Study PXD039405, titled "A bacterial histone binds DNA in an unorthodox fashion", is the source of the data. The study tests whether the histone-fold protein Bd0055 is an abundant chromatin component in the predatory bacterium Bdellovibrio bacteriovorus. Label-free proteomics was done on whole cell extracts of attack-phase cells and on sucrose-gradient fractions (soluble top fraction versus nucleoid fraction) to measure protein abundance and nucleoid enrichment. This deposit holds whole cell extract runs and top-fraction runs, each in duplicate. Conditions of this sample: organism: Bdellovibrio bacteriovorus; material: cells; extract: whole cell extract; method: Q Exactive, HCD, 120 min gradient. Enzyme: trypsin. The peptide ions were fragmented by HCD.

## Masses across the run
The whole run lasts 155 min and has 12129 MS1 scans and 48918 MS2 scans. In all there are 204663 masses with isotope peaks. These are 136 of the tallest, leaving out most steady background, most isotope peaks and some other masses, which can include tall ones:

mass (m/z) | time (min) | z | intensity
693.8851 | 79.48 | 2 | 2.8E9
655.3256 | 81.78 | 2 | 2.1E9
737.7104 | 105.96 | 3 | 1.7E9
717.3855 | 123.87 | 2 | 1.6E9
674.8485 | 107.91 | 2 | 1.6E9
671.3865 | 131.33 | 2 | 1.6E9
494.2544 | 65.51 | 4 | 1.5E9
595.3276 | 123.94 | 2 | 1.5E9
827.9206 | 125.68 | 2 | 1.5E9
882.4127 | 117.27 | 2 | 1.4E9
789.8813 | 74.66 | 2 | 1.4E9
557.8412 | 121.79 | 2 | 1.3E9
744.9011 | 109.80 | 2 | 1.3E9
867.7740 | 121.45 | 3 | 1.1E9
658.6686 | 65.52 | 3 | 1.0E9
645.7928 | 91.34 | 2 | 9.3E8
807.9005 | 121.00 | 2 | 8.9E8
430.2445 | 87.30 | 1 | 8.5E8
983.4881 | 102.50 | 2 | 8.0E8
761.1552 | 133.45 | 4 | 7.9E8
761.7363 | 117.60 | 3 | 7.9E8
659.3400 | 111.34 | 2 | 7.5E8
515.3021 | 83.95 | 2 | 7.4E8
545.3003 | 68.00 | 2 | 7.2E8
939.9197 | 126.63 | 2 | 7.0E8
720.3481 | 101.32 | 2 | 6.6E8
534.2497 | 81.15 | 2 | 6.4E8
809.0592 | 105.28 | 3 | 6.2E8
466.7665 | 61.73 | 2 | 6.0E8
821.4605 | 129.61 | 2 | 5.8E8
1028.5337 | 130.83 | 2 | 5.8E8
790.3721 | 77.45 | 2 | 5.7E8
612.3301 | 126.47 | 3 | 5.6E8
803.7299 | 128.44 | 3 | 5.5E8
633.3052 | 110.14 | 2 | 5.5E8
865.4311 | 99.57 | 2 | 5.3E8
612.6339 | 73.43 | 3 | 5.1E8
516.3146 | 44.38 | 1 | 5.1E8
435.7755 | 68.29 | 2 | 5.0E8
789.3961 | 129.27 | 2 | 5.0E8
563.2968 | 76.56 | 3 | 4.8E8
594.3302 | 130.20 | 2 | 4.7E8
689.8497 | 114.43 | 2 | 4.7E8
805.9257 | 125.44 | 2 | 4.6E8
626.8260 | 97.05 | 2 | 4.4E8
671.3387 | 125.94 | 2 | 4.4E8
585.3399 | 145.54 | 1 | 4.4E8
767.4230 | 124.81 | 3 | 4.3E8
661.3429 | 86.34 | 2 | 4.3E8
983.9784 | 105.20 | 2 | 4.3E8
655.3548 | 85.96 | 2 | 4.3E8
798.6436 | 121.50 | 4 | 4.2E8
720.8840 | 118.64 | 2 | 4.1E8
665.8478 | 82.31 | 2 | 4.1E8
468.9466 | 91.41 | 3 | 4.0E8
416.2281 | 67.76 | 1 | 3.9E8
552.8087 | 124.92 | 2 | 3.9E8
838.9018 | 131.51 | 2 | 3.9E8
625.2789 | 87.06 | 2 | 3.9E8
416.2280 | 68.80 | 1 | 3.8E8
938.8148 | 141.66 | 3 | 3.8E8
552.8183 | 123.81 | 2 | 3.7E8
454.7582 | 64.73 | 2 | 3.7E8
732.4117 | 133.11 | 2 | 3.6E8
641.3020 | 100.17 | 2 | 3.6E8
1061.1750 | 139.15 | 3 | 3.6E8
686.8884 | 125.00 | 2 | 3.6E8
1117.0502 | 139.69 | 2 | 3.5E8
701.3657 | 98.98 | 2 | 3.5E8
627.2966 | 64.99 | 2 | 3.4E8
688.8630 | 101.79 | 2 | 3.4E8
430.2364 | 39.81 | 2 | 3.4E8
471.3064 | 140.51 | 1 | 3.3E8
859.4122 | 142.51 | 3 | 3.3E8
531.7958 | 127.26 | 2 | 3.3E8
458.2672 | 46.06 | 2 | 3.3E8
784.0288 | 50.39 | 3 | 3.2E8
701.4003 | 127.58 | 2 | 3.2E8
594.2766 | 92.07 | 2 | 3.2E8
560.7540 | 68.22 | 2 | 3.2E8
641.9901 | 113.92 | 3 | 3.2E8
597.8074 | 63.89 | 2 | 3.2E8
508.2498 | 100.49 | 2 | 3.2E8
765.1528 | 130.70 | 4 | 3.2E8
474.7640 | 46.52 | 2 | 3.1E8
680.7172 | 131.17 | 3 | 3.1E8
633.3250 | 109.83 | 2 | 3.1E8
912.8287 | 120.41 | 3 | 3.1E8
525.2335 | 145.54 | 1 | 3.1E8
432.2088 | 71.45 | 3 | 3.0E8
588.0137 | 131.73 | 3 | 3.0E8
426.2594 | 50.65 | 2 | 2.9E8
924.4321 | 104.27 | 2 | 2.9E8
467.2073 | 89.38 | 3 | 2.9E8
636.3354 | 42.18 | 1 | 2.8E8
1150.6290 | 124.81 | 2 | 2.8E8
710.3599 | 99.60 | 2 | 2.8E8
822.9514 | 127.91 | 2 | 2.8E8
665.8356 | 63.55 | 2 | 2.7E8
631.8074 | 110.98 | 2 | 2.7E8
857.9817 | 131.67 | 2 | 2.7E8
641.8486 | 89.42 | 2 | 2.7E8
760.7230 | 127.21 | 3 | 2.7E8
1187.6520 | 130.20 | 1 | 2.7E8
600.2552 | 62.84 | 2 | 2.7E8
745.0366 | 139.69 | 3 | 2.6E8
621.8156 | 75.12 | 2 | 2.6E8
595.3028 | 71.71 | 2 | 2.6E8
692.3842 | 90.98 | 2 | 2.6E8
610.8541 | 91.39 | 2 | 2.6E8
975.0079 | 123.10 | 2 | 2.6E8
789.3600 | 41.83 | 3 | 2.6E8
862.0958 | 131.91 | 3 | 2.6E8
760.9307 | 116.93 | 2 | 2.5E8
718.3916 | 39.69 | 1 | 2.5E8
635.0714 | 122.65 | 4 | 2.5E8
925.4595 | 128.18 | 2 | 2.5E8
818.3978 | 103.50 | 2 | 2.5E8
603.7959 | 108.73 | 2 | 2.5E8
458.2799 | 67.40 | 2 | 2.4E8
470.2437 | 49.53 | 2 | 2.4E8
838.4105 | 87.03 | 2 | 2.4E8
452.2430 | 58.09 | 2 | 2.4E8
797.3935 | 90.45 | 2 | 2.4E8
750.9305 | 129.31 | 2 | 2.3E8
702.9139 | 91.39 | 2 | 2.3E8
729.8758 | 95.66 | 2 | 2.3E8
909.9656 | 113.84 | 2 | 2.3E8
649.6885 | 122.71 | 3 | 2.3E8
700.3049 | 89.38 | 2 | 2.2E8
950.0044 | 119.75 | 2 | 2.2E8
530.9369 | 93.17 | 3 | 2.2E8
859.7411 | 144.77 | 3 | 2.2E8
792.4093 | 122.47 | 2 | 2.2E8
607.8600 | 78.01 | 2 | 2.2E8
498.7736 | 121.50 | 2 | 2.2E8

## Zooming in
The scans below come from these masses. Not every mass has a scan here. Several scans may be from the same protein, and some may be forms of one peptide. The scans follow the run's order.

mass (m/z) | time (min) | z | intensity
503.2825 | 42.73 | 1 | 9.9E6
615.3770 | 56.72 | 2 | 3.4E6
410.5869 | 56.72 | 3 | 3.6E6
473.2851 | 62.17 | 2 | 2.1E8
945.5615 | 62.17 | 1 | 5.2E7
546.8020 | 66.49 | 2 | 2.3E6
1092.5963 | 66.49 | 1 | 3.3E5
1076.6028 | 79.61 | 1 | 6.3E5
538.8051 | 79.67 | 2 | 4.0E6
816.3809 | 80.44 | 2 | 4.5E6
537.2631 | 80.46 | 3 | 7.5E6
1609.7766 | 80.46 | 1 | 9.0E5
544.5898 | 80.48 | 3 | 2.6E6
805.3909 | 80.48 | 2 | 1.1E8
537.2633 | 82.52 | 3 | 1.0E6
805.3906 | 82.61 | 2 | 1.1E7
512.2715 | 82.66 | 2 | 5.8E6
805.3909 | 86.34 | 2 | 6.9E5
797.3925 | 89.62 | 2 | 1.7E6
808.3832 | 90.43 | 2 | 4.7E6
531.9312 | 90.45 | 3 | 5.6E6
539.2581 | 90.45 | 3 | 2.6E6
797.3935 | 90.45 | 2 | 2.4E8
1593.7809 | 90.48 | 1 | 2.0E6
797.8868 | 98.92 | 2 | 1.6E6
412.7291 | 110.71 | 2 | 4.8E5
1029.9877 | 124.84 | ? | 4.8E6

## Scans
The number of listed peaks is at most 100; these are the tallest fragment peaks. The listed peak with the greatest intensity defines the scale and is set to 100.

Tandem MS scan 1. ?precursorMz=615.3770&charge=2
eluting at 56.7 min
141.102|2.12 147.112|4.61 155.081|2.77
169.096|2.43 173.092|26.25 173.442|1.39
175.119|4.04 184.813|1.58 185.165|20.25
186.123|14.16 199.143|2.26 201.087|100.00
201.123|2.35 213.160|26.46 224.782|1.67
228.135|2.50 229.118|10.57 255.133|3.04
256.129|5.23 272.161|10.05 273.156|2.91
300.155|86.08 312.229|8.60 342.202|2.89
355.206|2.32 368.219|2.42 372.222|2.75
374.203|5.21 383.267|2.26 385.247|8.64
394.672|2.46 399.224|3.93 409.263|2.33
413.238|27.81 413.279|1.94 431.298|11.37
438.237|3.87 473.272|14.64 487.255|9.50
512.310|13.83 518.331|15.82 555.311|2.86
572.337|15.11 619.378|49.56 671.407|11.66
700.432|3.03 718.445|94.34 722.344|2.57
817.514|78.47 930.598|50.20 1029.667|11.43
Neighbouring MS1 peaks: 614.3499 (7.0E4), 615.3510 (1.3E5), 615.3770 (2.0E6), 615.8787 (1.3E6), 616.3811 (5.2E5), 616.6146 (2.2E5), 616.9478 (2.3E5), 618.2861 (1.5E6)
Putative peptide: AEVLVVTSK[+57.0215]VK
P(correct): 70%
Assignments: 147.112 is y1 +K, 431.298 is y3 +K[+57.0215]V, 518.331 is y4 +S, 619.378 is y5 +T, 718.445 is y6 +V, 817.514 is y7 +V, 409.263 is y7^2, 930.598 is y8 +L, 1029.667 is y9 +V, 201.087 is b2 +AE, 300.155 is b3 +V, 413.238 is b4 +L, 512.310 is b5 +V, 700.432 is y6-H2O, 173.092 is a2, 272.161 is a3, 385.247 is a4, 185.165 is VL-CO internal, 199.143 is VV internal, 201.123 is VT internal, 213.160 is VL internal, 229.118 is EV internal, 273.156 is SK[+57.0215] internal, 312.229 is VLV internal, 342.202 is EVL internal, 372.222 is SK[+57.0215]V internal, 374.203 is TSK[+57.0215] internal, 413.279 is LVVT internal, 473.272 is VTSK[+57.0215] internal

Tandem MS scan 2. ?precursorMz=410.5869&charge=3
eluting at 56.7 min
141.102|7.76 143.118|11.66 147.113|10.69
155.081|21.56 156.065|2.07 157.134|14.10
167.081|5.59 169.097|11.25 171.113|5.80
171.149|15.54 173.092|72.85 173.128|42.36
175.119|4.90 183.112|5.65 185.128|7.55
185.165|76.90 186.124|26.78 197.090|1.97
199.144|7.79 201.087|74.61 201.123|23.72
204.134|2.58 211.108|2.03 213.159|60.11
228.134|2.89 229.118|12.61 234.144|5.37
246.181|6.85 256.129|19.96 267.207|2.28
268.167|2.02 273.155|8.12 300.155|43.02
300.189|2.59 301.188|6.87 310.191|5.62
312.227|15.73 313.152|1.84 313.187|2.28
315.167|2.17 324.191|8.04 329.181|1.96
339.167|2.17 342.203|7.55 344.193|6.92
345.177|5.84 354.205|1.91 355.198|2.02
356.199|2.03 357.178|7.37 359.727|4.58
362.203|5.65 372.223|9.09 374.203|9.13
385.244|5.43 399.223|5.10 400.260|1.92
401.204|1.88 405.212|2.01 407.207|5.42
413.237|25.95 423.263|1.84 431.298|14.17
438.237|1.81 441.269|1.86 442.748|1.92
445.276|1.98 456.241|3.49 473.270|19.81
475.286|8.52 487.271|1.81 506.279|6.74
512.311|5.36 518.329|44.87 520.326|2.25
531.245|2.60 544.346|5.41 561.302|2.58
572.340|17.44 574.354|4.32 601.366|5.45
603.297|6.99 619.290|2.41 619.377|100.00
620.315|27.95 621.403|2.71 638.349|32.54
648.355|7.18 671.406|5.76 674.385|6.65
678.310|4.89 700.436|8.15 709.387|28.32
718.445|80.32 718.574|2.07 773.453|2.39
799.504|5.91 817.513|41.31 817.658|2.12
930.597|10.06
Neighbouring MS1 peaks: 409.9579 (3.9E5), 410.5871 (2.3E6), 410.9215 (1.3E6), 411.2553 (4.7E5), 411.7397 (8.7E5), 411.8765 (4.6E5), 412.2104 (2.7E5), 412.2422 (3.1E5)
Putative peptide: AEVLVVTSK[+57.0215]VK
P(correct): 90%
Assignments: 147.113 is y1 +K, 246.181 is y2 +V, 431.298 is y3 +K[+57.0215], 518.329 is y4 +S, 619.377 is y5 +T, 310.191 is y5^2, 718.445 is y6 +V, 359.727 is y6^2, 817.513 is y7 +V, 930.597 is y8 +L, 201.087 is b2 +AE, 300.155 is b3 +V, 413.237 is b4 +L, 512.311 is b5 +V, 601.366 is y5-H2O, 301.188 is y5-H2O^2, 700.436 is y6-H2O, 799.504 is y7-H2O, 173.092 is a2, 385.244 is a4, 171.149 is VV-CO internal, 173.128 is VT-CO internal, 183.112 is VT-H2O internal, 185.165 is VL-CO internal, 199.144 is VV internal, 201.123 is VT internal, 211.108 is EV-H2O internal, 213.159 is VL internal, 229.118 is EV internal, 273.155 is SK[+57.0215] internal, 300.189 is VVT internal, 312.227 is VLV internal, 324.191 is EVL-H2O internal, 342.203 is EVL internal, 372.223 is SK[+57.0215]V internal, 374.203 is TSK[+57.0215] internal, 441.269 is EVLV internal, 473.270 is VTSK[+57.0215] internal

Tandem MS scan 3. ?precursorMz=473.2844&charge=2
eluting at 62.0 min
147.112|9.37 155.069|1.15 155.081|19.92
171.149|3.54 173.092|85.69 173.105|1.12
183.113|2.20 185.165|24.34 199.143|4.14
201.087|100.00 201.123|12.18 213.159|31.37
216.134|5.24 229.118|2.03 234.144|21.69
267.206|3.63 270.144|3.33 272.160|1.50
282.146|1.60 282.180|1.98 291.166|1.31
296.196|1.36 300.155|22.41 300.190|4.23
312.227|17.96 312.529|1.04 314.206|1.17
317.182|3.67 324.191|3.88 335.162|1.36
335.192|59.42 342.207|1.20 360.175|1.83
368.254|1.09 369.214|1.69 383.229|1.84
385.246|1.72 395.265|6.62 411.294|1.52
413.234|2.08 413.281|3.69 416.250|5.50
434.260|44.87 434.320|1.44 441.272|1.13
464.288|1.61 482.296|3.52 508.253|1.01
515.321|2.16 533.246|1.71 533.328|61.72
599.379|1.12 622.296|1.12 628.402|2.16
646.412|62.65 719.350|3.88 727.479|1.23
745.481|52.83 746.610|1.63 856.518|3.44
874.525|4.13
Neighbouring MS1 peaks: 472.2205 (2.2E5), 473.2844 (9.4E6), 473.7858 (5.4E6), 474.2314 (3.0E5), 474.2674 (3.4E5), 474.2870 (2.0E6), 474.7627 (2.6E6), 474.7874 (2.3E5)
Relative to scan 2, this peptide measures about 284.18 Da lighter. The peaks in common include that scan's b2, b3, b4 and y1. Moved by the same mass: that scan's y4 to 234.144 (y2 here), y5 to 335.192 (y3 here), y6 to 434.260 (y4 here), y7 to 533.328 (y5 here), y8 to 646.412 (y6 here).
Putative peptide: AEVLVVTSK
P(correct): 99%
Assignments: 147.112 is y1 +K, 234.144 is y2 +S, 335.192 is y3 +T, 434.260 is y4 +V, 533.328 is y5 +V, 646.412 is y6 +L, 745.481 is y7 +V, 874.525 is y8 +E, 201.087 is b2 +AE, 300.155 is b3 +V, 413.234 is b4 +L, 216.134 is y2-H2O, 317.182 is y3-H2O, 416.250 is y4-H2O, 515.321 is y5-H2O, 628.402 is y6-H2O, 856.518 is y8-H2O, 282.146 is b3-H2O, 173.092 is a2, 272.160 is a3, 385.246 is a4, 171.149 is VV-CO internal, 183.113 is VT-H2O internal, 185.165 is VL-CO internal, 199.143 is VV internal, 201.123 is VT internal, 213.159 is VL internal, 229.118 is EV internal, 282.180 is VVT-H2O internal, 300.190 is VVT internal, 312.227 is VLV internal, 411.294 is VLVV internal, 441.272 is EVLV internal

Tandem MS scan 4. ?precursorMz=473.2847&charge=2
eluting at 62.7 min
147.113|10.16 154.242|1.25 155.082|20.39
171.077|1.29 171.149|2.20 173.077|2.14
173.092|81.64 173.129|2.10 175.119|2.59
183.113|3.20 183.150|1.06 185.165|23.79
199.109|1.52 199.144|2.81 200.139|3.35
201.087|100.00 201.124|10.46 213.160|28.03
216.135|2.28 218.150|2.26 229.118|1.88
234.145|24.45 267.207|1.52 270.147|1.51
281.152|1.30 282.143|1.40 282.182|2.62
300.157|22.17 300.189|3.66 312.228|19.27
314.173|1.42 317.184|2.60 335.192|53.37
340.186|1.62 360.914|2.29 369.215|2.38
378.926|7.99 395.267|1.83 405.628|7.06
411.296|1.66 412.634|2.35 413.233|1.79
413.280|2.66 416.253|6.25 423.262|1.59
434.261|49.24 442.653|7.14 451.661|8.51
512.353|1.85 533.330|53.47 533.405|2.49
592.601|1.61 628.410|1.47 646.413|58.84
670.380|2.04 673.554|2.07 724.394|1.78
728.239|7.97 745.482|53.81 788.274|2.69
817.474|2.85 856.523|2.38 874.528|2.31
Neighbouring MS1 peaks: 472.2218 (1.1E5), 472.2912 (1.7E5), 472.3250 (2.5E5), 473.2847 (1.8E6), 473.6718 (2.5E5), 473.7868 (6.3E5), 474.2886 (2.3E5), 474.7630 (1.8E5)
The same precursor as scan 3. Recurring here: that scan's y1, y2, y3, y4, y5, y6, y7 and y8.
Putative peptide: AEVLVVTSK
P(correct): 99%
Assignments: 147.113 is y1 +K, 234.145 is y2 +S, 335.192 is y3 +T, 434.261 is y4 +V, 533.330 is y5 +V, 646.413 is y6 +L, 745.482 is y7 +V, 874.528 is y8 +E, 201.087 is b2 +AE, 300.157 is b3 +V, 216.135 is y2-H2O, 317.184 is y3-H2O, 416.253 is y4-H2O, 282.143 is b3-H2O, 173.092 is a2, 171.149 is VV-CO internal, 173.129 is VT-CO internal, 183.113 is VT-H2O internal, 185.165 is VL-CO internal, 199.144 is VV internal, 201.124 is VT internal, 213.160 is VL internal, 229.118 is EV internal, 282.182 is VVT-H2O internal, 300.189 is VVT internal, 312.228 is VLV internal, 411.296 is VLVV internal

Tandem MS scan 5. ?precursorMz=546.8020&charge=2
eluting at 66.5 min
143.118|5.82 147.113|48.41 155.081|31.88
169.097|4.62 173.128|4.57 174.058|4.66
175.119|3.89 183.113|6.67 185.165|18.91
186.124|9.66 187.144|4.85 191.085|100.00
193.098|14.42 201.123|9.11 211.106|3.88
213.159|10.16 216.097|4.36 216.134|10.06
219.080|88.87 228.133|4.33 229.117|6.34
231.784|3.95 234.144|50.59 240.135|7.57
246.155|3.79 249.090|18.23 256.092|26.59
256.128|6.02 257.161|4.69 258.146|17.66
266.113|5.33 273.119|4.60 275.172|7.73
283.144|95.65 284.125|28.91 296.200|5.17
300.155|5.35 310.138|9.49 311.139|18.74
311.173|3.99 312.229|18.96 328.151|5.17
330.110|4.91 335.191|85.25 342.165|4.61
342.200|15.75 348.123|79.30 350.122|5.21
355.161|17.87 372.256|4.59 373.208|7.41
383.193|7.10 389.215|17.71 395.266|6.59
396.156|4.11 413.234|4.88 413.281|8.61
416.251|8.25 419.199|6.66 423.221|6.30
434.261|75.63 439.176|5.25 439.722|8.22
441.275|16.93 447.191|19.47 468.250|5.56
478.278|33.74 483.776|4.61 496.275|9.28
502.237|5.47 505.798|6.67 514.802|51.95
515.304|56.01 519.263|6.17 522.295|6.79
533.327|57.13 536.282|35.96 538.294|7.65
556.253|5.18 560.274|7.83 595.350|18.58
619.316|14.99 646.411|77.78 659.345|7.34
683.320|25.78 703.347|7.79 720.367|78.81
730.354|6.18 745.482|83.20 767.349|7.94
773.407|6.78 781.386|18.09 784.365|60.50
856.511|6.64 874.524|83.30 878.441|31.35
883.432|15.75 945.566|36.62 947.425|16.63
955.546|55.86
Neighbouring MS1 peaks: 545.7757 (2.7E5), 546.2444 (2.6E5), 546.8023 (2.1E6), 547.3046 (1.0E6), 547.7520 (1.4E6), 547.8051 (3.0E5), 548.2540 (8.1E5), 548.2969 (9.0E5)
Against scan 4, this peptide measures about 147.03 Da heavier. The peaks in common include that scan's y1, y2, y3, y4, y5, y6, y7 and y8. Moved by the same mass: that scan's b2 to 348.123 (b3 here), b3 to 447.191 (b4 here).
Putative peptide: M[+15.9949]AEVLVVTSK
P(correct): 99%
Assignments: 147.113 is y1 +K, 234.144 is y2 +S, 335.191 is y3 +T, 434.261 is y4 +V, 533.327 is y5 +V, 646.411 is y6 +L, 745.482 is y7 +V, 874.524 is y8 +E, 945.566 is y9 +A, 219.080 is b2 +M[+15.9949]A, 348.123 is b3 +E, 447.191 is b4 +V, 560.274 is b5 +L, 659.345 is b6 +V, 216.134 is y2-H2O, 416.251 is y4-H2O, 856.511 is y8-H2O, 155.081 is b2-CH4SO, 284.125 is b3-CH4SO, 330.110 is b3-H2O, 383.193 is b4-CH4SO, 496.275 is b5-CH4SO, 191.085 is a2, 419.199 is a4, 514.802 is precursor-CH4SO^2, 538.294 is precursor-NH3^2, 173.128 is VT-CO internal, 183.113 is VT-H2O internal, 185.165 is VL-CO internal, 201.123 is VT internal, 211.106 is EV-H2O internal, 213.159 is VL internal, 229.117 is EV internal, 300.155 is AEV internal, 312.229 is VLV internal, 342.200 is EVL internal, 515.304 is precursor-CH4SO^2 isotope

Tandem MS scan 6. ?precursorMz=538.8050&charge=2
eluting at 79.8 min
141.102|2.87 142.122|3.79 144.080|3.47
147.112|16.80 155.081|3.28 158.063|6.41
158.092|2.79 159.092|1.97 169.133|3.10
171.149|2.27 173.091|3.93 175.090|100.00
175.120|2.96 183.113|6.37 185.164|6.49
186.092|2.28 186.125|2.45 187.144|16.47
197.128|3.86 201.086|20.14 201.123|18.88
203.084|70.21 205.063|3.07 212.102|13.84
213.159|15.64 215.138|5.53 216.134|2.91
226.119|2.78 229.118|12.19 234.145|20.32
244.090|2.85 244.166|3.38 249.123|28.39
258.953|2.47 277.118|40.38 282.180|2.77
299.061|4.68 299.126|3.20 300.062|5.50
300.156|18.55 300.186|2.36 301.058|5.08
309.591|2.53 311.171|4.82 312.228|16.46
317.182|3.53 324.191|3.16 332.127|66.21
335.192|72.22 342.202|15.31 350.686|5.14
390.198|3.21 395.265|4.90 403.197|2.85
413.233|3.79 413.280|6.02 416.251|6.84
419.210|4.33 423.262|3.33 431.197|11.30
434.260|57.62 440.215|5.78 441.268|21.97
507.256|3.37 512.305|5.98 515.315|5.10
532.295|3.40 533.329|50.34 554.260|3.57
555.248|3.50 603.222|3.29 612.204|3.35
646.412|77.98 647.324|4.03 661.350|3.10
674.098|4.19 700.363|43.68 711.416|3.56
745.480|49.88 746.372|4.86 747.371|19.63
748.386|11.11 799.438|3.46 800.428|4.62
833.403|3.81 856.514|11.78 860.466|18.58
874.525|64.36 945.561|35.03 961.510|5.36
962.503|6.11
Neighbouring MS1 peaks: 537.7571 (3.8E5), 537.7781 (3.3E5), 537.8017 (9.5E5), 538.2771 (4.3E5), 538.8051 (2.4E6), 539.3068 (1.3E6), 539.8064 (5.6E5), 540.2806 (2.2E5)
Compared with scan 5, this peptide measures about 15.99 Da lighter. The peaks in common include scan 5's y2, y3, y4, y5, y6, y7, y8 and y9. Shifted by that mass: scan 5's b2 to 203.084, b3 to 332.127, b4 to 431.197.
Putative peptide: MAEVLVVTSK
P(correct): 99%
Assignments: 147.112 is y1 +K, 234.145 is y2 +S, 335.192 is y3 +T, 434.260 is y4 +V, 533.329 is y5 +V, 646.412 is y6 +L, 745.480 is y7 +V, 874.525 is y8 +E, 945.561 is y9 +A, 203.084 is b2 +MA, 332.127 is b3 +E, 431.197 is b4 +V, 216.134 is y2-H2O, 317.182 is y3-H2O, 416.251 is y4-H2O, 515.315 is y5-H2O, 856.514 is y8-H2O, 175.090 is a2, 403.197 is a4, 173.091 is AE-CO internal, 183.113 is VT-H2O internal, 185.164 is VL-CO internal, 201.086 is AE internal, 201.123 is VT internal, 213.159 is VL internal, 229.118 is EV internal, 300.156 is AEV internal, 312.228 is VLV internal, 324.191 is EVL-H2O internal, 342.202 is EVL internal, 441.268 is EVLV internal

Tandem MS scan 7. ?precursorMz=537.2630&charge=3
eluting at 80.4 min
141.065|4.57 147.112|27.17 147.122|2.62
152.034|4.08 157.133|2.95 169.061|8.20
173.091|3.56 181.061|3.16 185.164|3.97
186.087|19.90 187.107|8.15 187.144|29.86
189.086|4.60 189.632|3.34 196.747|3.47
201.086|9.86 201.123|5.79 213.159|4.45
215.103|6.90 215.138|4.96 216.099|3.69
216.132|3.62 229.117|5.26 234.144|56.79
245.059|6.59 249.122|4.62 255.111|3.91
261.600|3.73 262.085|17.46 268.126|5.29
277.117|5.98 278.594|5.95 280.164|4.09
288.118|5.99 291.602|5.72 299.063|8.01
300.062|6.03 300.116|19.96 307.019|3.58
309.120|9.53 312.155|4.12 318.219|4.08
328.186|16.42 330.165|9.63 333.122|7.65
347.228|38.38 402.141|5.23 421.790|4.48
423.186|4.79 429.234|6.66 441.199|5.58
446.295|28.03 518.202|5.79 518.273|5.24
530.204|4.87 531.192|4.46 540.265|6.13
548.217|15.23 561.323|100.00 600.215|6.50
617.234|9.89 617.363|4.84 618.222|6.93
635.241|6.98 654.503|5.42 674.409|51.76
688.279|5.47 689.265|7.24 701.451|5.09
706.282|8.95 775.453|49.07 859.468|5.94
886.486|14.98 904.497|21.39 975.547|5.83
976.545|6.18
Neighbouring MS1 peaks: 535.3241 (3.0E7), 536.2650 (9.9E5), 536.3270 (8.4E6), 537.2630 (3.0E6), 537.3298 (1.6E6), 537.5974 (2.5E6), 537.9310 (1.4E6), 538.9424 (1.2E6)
Putative peptide: GQM[+15.9949]NTSAETIDVLSK
P(correct): 99%
Assignments: 147.112 is y1 +K, 234.144 is y2 +S, 347.228 is y3 +L, 446.295 is y4 +V, 561.323 is y5 +D, 674.409 is y6 +I, 775.453 is y7 +T, 904.497 is y8 +E, 186.087 is b2 +GQ, 333.122 is b3 +M[+15.9949], 548.217 is b5 +NT, 635.241 is b6 +S, 706.282 is b7 +A, 216.132 is y2-H2O, 215.138 is y4-NH3^2, 886.486 is y8-H2O, 169.061 is b2-NH3, 530.204 is b5-H2O, 531.192 is b5-NH3, 617.234 is b6-H2O, 618.222 is b6-NH3, 688.279 is b7-H2O, 173.091 is AE-CO internal, 185.164 is VL-CO internal, 187.107 is DV-CO internal, 189.086 is TS internal, 201.086 is AE internal, 201.123 is LS internal, 213.159 is VL internal, 215.103 is DV internal, 216.099 is NT internal, 229.117 is ID internal, 262.085 is M[+15.9949]N internal, 288.118 is SAE internal, 312.155 is TID-H2O internal, 328.186 is IDV internal, 330.165 is TID internal, 429.234 is TIDV internal

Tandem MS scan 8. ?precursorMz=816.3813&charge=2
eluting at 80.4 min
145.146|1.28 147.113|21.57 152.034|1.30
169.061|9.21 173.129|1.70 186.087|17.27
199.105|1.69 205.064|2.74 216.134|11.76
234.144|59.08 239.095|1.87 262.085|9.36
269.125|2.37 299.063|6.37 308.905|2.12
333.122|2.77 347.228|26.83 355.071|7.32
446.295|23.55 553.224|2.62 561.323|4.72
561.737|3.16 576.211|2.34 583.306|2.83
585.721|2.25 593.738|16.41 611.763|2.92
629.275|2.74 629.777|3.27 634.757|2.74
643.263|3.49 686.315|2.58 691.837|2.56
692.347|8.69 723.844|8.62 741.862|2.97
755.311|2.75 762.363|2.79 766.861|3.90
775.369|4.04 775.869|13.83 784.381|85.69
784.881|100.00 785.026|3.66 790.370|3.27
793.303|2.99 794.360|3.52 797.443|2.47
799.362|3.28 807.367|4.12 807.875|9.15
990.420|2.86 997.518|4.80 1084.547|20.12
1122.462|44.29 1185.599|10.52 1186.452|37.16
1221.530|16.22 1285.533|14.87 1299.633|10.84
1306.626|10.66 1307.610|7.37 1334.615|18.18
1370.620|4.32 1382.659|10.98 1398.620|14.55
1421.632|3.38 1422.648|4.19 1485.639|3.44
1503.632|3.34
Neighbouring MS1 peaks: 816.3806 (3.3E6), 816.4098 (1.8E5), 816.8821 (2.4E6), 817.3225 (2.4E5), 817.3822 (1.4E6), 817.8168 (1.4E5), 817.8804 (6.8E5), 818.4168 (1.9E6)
Compared with scan 7, the neutral mass is about 21.98 Da heavier. Recurring here: scan 7's b2, b3, y1, y2, y3 and y4. Shifted by that mass: scan 7's y5 to 583.306, y7 to 797.443.
Putative peptide: GQM[+15.9949]NTSAETIDVLSK + a sodium ion in place of a proton (+21.982 Da) (site open)
P(correct): 90%
Assignments: 147.113 is y1 +K, 234.144 is y2 +S, 347.228 is y3 +L, 446.295 is y4 +V, 583.306 is y5 +D[+21.9819], 797.443 is y7 +TI, 997.518 is y9 +AE, 1084.547 is y10 +S, 1185.599 is y11 +T, 1299.633 is y12 +N, 723.844 is y13^2 +M[+15.9949], 186.087 is b2 +GQ, 333.122 is b3 +M[+15.9949], 1186.452 is b11, 1285.533 is b12 +V, 1398.620 is b13 +L, 1485.639 is b14 +S, 216.134 is y2-H2O, 691.837 is y13-CH4SO^2, 169.061 is b2-NH3, 269.125 is b3-CH4SO, 1122.462 is b11-CH4SO, 1221.530 is b12-CH4SO, 1334.615 is b13-CH4SO, 1370.620 is a13, 784.381 is precursor-CH4SO^2, 807.367 is precursor-H2O^2, 807.875 is precursor-NH3^2, 262.085 is M[+15.9949]N internal, 784.881 is precursor-CH4SO^2 isotope

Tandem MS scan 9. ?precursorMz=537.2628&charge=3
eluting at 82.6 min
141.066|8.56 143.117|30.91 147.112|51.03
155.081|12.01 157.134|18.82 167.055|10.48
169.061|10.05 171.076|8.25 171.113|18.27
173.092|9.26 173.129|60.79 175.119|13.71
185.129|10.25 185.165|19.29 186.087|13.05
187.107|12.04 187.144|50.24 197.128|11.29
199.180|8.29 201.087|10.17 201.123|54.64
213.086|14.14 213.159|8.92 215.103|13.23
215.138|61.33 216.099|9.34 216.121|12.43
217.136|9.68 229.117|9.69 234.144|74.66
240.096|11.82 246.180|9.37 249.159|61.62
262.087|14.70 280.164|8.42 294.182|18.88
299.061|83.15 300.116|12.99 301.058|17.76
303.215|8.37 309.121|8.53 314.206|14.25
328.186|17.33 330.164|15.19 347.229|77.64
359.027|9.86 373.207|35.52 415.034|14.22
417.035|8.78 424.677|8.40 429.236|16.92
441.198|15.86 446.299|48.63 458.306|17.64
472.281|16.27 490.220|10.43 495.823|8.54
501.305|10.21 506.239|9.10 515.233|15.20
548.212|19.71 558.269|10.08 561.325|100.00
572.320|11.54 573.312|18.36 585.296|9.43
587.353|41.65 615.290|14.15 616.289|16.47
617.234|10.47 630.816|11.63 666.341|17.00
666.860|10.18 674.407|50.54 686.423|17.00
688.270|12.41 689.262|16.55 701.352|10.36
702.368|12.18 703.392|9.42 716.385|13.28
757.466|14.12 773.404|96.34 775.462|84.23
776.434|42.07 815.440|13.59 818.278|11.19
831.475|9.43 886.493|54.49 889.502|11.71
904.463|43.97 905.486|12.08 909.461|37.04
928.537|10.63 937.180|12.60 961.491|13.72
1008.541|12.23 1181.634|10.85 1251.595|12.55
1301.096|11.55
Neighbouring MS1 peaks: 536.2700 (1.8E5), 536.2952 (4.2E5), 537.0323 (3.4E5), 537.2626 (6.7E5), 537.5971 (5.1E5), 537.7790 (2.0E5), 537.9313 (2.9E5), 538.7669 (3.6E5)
Same precursor as scan 7, but 2 min later. The peaks in common include scan 7's b5, y1, y2, y3, y4, y5, y6 and y7.
Putative peptide: GQM[+15.9949]NTSAETIDVLSK
P(correct): 99%
Assignments: 147.112 is y1 +K, 234.144 is y2 +S, 347.229 is y3 +L, 446.299 is y4 +V, 561.325 is y5 +D, 674.407 is y6 +I, 775.462 is y7 +T, 186.087 is b2 +GQ, 548.212 is b5 +M[+15.9949]NT, 215.138 is y4-NH3^2, 886.493 is y8-H2O, 573.312 is y11-H2O^2, 630.816 is y12-NH3^2, 169.061 is b2-NH3, 617.234 is b6-H2O, 688.270 is b7-H2O, 689.262 is b7-NH3, 328.186 is IDV internal, 330.164 is TID internal, 429.236 is TIDV internal

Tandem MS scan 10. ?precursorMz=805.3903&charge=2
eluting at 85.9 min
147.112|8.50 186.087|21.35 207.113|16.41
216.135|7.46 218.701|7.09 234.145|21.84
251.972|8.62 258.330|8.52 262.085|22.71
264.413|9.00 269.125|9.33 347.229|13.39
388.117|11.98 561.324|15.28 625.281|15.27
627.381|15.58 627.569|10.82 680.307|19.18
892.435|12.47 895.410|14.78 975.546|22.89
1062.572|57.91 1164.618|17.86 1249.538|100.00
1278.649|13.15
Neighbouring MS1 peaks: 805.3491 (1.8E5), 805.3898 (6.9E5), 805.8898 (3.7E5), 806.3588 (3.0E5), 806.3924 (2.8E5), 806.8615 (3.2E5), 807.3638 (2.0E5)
The same neutral mass as scan 9, in a different charge state, but 3 min later. Recurring here: that scan's b2, y1, y2, y3 and y5.
Putative peptide: GQM[+15.9949]NTSAETIDVLSK
P(correct): 99%
Assignments: 147.112 is y1 +K, 234.145 is y2 +S, 347.229 is y3 +L, 561.324 is y5 +DV, 975.546 is y9, 1062.572 is y10 +S, 186.087 is b2 +GQ, 216.135 is y2-H2O, 269.125 is b3-CH4SO

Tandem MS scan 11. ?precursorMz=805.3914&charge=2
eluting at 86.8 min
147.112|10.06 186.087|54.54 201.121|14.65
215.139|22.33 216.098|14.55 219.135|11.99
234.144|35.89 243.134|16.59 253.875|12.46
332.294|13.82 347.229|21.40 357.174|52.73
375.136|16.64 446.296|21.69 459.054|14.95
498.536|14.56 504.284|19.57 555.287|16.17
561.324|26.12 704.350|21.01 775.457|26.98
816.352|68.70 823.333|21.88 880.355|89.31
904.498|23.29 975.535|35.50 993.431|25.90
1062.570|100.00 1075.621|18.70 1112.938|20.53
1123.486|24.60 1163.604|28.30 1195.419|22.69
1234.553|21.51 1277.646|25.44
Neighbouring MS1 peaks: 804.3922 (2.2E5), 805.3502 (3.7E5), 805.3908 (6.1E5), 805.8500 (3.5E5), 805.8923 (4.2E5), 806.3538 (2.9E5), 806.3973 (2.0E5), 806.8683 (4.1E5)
The same neutral mass as scan 7, in a different charge state, but 6 min later. The peaks in common include scan 7's b2, y1, y2, y3, y4, y5, y7 and y8.
Putative peptide: GQM[+15.9949]NTSAETIDVLSK
P(correct): 99%
Assignments: 147.112 is y1 +K, 234.144 is y2 +S, 347.229 is y3 +L, 446.296 is y4 +V, 561.324 is y5 +D, 775.457 is y7 +TI, 904.498 is y8 +E, 975.535 is y9 +A, 1062.570 is y10 +S, 1163.604 is y11 +T, 1277.646 is y12 +N, 186.087 is b2 +GQ, 215.139 is TI internal, 216.098 is NT internal

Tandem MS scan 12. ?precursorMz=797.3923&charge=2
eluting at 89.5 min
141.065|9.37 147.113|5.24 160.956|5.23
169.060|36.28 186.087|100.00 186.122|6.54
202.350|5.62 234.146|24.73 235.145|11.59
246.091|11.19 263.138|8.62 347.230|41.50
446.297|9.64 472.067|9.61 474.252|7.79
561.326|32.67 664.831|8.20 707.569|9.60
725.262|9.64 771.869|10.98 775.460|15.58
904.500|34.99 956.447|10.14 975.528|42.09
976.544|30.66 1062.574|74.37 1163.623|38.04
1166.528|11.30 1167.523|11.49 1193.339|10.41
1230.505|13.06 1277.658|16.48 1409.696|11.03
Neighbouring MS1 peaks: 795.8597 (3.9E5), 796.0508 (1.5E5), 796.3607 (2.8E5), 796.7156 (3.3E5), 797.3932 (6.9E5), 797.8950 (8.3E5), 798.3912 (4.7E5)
Compared with scan 10, the neutral mass is about 16.00 Da lighter. Recurring here: scan 10's b2, y1, y2, y3, y5, y9 and y10.
Putative peptide: GQMNTSAETIDVLSK
P(correct): 99%
Assignments: 147.113 is y1 +K, 234.146 is y2 +S, 347.230 is y3 +L, 446.297 is y4 +V, 561.326 is y5 +D, 775.460 is y7 +TI, 904.500 is y8 +E, 975.528 is y9 +A, 1062.574 is y10 +S, 1163.623 is y11 +T, 1277.658 is y12 +N, 186.087 is b2 +GQ, 169.060 is b2-NH3, 246.091 is MN internal

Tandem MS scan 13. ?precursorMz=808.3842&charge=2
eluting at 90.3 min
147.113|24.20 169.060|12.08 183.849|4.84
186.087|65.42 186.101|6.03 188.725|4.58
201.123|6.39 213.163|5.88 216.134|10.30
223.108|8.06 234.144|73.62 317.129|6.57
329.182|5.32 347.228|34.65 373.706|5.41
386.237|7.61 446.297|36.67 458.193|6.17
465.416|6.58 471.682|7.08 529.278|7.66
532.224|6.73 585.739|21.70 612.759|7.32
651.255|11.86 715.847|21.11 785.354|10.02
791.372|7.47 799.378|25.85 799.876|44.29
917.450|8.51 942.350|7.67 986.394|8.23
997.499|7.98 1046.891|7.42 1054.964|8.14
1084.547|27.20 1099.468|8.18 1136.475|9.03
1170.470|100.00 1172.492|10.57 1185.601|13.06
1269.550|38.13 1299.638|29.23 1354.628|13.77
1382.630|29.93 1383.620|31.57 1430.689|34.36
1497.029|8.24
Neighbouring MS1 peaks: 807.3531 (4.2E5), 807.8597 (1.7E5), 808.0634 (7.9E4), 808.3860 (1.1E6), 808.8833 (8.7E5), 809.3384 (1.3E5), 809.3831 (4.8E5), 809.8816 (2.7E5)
Relative to scan 8, this peptide measures about 15.99 Da lighter. Recurring here: that scan's y1, y2, y3, y4, y9, y10, y11 and y12. Shifted by that mass, divided by the ion's charge: scan 8's b3 to 317.129, b11 to 1170.470, b12 to 1269.550, b13 to 1382.630, y13^2 to 715.847.
Putative peptide: GQMNTSAETIDVLSK with a sodium ion in place of a proton (+21.982 Da); the site is not settled
P(correct): 90%
Assignments: 147.113 is y1 +K, 234.144 is y2 +S, 347.228 is y3 +L, 446.297 is y4 +V, 997.499 is y9, 1084.547 is y10 +S, 1185.601 is y11 +T, 1299.638 is y12 +N, 1430.689 is y13 +M, 715.847 is y13^2, 186.087 is b2 +GQ, 317.129 is b3 +M, 532.224 is b5 +NT, 942.350 is b9, 1170.470 is b11 +ID, 1269.550 is b12 +V, 1382.630 is b13 +L, 216.134 is y2-H2O, 169.060 is b2-NH3, 1354.628 is a13, 799.378 is precursor-H2O^2, 799.876 is precursor-NH3^2, 201.123 is LS internal

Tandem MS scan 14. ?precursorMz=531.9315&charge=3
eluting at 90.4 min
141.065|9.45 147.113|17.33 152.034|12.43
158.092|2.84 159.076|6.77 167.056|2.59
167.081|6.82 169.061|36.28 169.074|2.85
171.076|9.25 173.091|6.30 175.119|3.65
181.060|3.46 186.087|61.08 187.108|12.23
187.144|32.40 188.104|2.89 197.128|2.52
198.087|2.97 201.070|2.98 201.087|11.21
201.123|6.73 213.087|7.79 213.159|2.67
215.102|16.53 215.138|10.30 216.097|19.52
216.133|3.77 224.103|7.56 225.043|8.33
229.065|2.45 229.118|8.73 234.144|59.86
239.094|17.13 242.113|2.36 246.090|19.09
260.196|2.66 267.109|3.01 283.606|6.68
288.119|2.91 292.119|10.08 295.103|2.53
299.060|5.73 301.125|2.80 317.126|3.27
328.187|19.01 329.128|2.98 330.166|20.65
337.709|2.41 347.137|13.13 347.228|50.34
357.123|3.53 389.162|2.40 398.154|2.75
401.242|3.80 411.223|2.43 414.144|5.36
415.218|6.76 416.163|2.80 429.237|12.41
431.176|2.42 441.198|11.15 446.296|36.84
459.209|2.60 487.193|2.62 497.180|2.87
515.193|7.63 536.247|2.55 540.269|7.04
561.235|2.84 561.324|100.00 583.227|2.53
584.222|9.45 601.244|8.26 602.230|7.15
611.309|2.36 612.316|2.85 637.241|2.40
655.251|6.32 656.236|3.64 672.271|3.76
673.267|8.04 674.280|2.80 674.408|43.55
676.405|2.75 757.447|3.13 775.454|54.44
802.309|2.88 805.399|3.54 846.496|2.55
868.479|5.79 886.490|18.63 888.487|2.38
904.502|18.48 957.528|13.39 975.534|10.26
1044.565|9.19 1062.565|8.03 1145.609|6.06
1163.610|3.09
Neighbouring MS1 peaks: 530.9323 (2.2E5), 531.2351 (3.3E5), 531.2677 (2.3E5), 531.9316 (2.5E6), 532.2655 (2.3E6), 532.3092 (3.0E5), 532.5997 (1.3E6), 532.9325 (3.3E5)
Same neutral mass as scan 12, in a different charge state. Shared peaks include scan 12's y3, y4, y5, y7, y8, y9, y10 and y11.
Putative peptide: GQMNTSAETIDVLSK
P(correct): 99%
Assignments: 147.113 is y1 +K, 234.144 is y2 +S, 347.228 is y3 +L, 446.296 is y4 +V, 561.324 is y5 +D, 674.408 is y6 +I, 337.709 is y6^2, 775.454 is y7 +T, 904.502 is y8 +E, 975.534 is y9 +A, 1062.565 is y10 +S, 1163.610 is y11 +T, 186.087 is b2 +GQ, 317.126 is b3 +M, 216.133 is y2-H2O, 215.138 is y4-NH3^2, 757.447 is y7-H2O, 886.490 is y8-H2O, 957.528 is y9-H2O, 1044.565 is y10-H2O, 1145.609 is y11-H2O, 169.061 is b2-NH3, 414.144 is b4-NH3, 515.193 is b5-NH3, 601.244 is b6-H2O, 672.271 is b7-H2O, 673.267 is b7-NH3, 802.309 is b8-NH3, 158.092 is a2, 141.065 is SA-H2O internal, 159.076 is SA internal, 173.091 is AE-CO internal, 187.108 is DV-CO internal, 188.104 is NT-CO internal, 198.087 is NT-H2O internal, 201.087 is AE internal, 201.123 is LS internal, 213.159 is VL internal, 215.102 is DV internal, 216.097 is NT internal, 229.118 is ID internal, 246.090 is MN internal, 288.119 is SAE internal, 328.187 is IDV internal, 329.128 is MNT-H2O internal, 330.166 is TID internal, 347.137 is MNT internal, 415.218 is AETI internal, 429.237 is TIDV internal, 459.209 is ETID internal

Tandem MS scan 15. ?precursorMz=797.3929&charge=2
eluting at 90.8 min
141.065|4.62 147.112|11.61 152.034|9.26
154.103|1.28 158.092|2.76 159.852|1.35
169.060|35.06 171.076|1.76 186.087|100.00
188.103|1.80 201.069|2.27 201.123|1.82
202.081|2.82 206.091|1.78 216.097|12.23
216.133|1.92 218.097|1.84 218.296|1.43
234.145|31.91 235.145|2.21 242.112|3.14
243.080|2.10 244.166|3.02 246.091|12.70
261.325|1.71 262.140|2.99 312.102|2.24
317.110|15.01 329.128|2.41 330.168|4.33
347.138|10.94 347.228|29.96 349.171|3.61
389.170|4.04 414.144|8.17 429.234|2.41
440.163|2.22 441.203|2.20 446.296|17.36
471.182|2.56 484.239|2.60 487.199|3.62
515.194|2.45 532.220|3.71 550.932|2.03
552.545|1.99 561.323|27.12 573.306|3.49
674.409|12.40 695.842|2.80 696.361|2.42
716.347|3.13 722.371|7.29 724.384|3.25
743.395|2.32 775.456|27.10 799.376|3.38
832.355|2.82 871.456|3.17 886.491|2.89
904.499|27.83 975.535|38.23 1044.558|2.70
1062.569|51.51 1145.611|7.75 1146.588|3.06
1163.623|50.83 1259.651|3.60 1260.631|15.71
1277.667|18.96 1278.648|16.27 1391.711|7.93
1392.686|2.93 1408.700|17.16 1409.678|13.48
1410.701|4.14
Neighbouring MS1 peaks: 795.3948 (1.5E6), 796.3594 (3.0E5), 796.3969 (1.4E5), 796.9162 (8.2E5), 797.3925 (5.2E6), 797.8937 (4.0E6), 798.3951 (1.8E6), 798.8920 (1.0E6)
Same precursor as scan 12. The peaks in common include that scan's y4, y5, y7, y8, y9, y10, y11 and y12.
Putative peptide: GQMNTSAETIDVLSK
P(correct): 99%
Assignments: 147.112 is y1 +K, 234.145 is y2 +S, 347.228 is y3 +L, 446.296 is y4 +V, 561.323 is y5 +D, 674.409 is y6 +I, 775.456 is y7 +T, 904.499 is y8 +E, 975.535 is y9 +A, 1062.569 is y10 +S, 1163.623 is y11 +T, 1277.667 is y12 +N, 1408.700 is y13 +M, 186.087 is b2 +GQ, 532.220 is b5 +MNT, 216.133 is y2-H2O, 886.491 is y8-H2O, 1044.558 is y10-H2O, 1145.611 is y11-H2O, 1146.588 is y11-NH3, 573.306 is y11-H2O^2, 1259.651 is y12-H2O, 1260.631 is y12-NH3, 695.842 is y13-H2O^2, 169.060 is b2-NH3, 414.144 is b4-NH3, 515.194 is b5-NH3, 158.092 is a2, 188.103 is NT-CO internal, 201.123 is LS internal, 216.097 is NT internal, 218.097 is MN-CO internal, 246.091 is MN internal, 329.128 is MNT-H2O internal, 330.168 is TID internal, 347.138 is MNT internal, 429.234 is TIDV internal

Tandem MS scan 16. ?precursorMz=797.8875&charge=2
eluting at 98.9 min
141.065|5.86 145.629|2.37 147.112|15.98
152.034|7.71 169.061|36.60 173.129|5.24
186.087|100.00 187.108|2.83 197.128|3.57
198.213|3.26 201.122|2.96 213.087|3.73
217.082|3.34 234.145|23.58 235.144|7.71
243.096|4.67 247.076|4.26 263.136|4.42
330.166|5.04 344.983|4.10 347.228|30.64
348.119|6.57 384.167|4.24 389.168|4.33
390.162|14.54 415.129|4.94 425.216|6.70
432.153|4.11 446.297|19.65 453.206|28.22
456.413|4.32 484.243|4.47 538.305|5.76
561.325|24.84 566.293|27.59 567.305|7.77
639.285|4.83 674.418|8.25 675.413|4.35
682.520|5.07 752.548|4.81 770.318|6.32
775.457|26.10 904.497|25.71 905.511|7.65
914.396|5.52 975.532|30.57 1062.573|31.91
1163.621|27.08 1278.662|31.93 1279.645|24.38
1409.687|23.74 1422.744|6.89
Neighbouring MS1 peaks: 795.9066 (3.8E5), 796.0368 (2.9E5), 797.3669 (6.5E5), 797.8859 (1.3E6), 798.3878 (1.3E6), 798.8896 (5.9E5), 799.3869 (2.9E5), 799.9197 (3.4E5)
Against scan 14, the neutral mass is about 0.99 Da heavier. The peaks in common include scan 14's y4, y5, y6, y7, y8, y9, y10 and y11.
Putative peptide: GQMN[+0.9840]TSAETIDVLSK
P(correct): 99%
Assignments: 147.112 is y1 +K, 234.145 is y2 +S, 347.228 is y3 +L, 446.297 is y4 +V, 561.325 is y5 +D, 674.418 is y6 +I, 775.457 is y7 +T, 904.497 is y8 +E, 975.532 is y9 +A, 1062.573 is y10 +S, 1163.621 is y11 +T, 1278.662 is y12 +N[+0.9840], 1409.687 is y13 +M, 186.087 is b2 +GQ, 432.153 is b4 +MN[+0.9840], 169.061 is b2-NH3, 415.129 is b4-NH3, 173.129 is LS-CO internal, 201.122 is LS internal, 217.082 is N[+0.9840]T internal, 247.076 is MN[+0.9840] internal, 330.166 is TID internal, 389.168 is TSAE internal

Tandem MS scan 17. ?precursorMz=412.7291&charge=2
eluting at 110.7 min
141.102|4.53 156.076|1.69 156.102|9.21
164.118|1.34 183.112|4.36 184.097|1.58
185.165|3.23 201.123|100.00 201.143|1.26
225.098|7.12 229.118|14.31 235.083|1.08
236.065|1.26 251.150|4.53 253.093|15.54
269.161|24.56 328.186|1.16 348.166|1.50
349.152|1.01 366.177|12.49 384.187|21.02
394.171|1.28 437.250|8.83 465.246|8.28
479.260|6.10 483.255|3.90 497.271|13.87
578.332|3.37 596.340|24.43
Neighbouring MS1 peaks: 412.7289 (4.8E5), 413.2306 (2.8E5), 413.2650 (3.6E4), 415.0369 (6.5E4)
Putative peptide: DIVIDHL
P(correct): 99%
Assignments: 269.161 is y2 +HL, 384.187 is y3 +D, 497.271 is y4 +I, 596.340 is y5 +V, 229.118 is b2 +DI, 328.186 is b3 +V, 251.150 is y2-H2O, 366.177 is y3-H2O, 479.260 is y4-H2O, 578.332 is y5-H2O, 201.123 is a2, 225.098 is DH-CO internal, 253.093 is DH internal, 465.246 is VIDH internal

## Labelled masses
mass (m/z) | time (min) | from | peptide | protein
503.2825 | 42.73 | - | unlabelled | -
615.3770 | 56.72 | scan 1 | AEVLVVTSK[+57.0215]VK (uncertain) | Transcription factor CBF/NF-Y/archaeal histone domain-containing protein (Q6MRM1), if the peptide is right
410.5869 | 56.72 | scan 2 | AEVLVVTSK[+57.0215]VK | Transcription factor CBF/NF-Y/archaeal histone domain-containing protein (Q6MRM1)
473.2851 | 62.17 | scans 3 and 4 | AEVLVVTSK | Transcription factor CBF/NF-Y/archaeal histone domain-containing protein (Q6MRM1)
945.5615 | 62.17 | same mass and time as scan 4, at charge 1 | AEVLVVTSK | Transcription factor CBF/NF-Y/archaeal histone domain-containing protein (Q6MRM1)
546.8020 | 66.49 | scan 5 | M[+15.9949]AEVLVVTSK | Transcription factor CBF/NF-Y/archaeal histone domain-containing protein (Q6MRM1)
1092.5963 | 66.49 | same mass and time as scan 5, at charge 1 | M[+15.9949]AEVLVVTSK | Transcription factor CBF/NF-Y/archaeal histone domain-containing protein (Q6MRM1)
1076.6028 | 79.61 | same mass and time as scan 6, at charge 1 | MAEVLVVTSK | Transcription factor CBF/NF-Y/archaeal histone domain-containing protein (Q6MRM1)
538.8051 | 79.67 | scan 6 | MAEVLVVTSK | Transcription factor CBF/NF-Y/archaeal histone domain-containing protein (Q6MRM1)
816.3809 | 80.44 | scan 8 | GQM[+15.9949]NTSAETIDVLSK, carrying a sodium ion in place of a proton (+21.982 Da) at an undetermined site | Transcription factor CBF/NF-Y/archaeal histone domain-containing protein (Q6MRM1)
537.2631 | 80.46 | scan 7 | GQM[+15.9949]NTSAETIDVLSK | Transcription factor CBF/NF-Y/archaeal histone domain-containing protein (Q6MRM1)
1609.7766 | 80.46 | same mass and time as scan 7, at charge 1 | GQM[+15.9949]NTSAETIDVLSK | Transcription factor CBF/NF-Y/archaeal histone domain-containing protein (Q6MRM1)
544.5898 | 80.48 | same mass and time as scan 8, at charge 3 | GQM[+15.9949]NTSAETIDVLSK and a sodium ion in place of a proton (+21.982 Da), position not fixed by the fragments | Transcription factor CBF/NF-Y/archaeal histone domain-containing protein (Q6MRM1)
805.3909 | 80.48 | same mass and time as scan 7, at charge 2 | GQM[+15.9949]NTSAETIDVLSK | Transcription factor CBF/NF-Y/archaeal histone domain-containing protein (Q6MRM1)
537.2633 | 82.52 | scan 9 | GQM[+15.9949]NTSAETIDVLSK | Transcription factor CBF/NF-Y/archaeal histone domain-containing protein (Q6MRM1)
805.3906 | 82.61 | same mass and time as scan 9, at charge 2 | GQM[+15.9949]NTSAETIDVLSK | Transcription factor CBF/NF-Y/archaeal histone domain-containing protein (Q6MRM1)
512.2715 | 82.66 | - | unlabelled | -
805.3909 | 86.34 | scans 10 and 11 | GQM[+15.9949]NTSAETIDVLSK | Transcription factor CBF/NF-Y/archaeal histone domain-containing protein (Q6MRM1)
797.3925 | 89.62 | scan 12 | GQMNTSAETIDVLSK | Transcription factor CBF/NF-Y/archaeal histone domain-containing protein (Q6MRM1)
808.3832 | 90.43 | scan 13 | GQMNTSAETIDVLSK + a sodium ion in place of a proton (+21.982 Da) (site open) | Transcription factor CBF/NF-Y/archaeal histone domain-containing protein (Q6MRM1)
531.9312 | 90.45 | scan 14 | GQMNTSAETIDVLSK | Transcription factor CBF/NF-Y/archaeal histone domain-containing protein (Q6MRM1)
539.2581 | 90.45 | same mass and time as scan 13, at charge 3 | GQMNTSAETIDVLSK with a sodium ion in place of a proton (+21.982 Da); the site is not settled | Transcription factor CBF/NF-Y/archaeal histone domain-containing protein (Q6MRM1)
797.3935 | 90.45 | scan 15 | GQMNTSAETIDVLSK | Transcription factor CBF/NF-Y/archaeal histone domain-containing protein (Q6MRM1)
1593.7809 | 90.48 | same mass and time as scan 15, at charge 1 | GQMNTSAETIDVLSK | Transcription factor CBF/NF-Y/archaeal histone domain-containing protein (Q6MRM1)
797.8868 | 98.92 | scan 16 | GQMN[+0.9840]TSAETIDVLSK | Transcription factor CBF/NF-Y/archaeal histone domain-containing protein (Q6MRM1)
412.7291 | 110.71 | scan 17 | DIVIDHL | Transcription factor CBF/NF-Y/archaeal histone domain-containing protein (Q6MRM1)
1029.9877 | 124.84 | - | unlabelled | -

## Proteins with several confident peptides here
- Scans 2, 3, 4, 5, 6, 7, 8, 9, 10, 11, 12, 13, 14, 15, 16 and 17: 5 peptides of Transcription factor CBF/NF-Y/archaeal histone domain-containing protein (Bd0055, Q6MRM1). These scans cover residues 1-12, 19-33 and 58-64 of its 64 residues. Scan 1 may belong here too.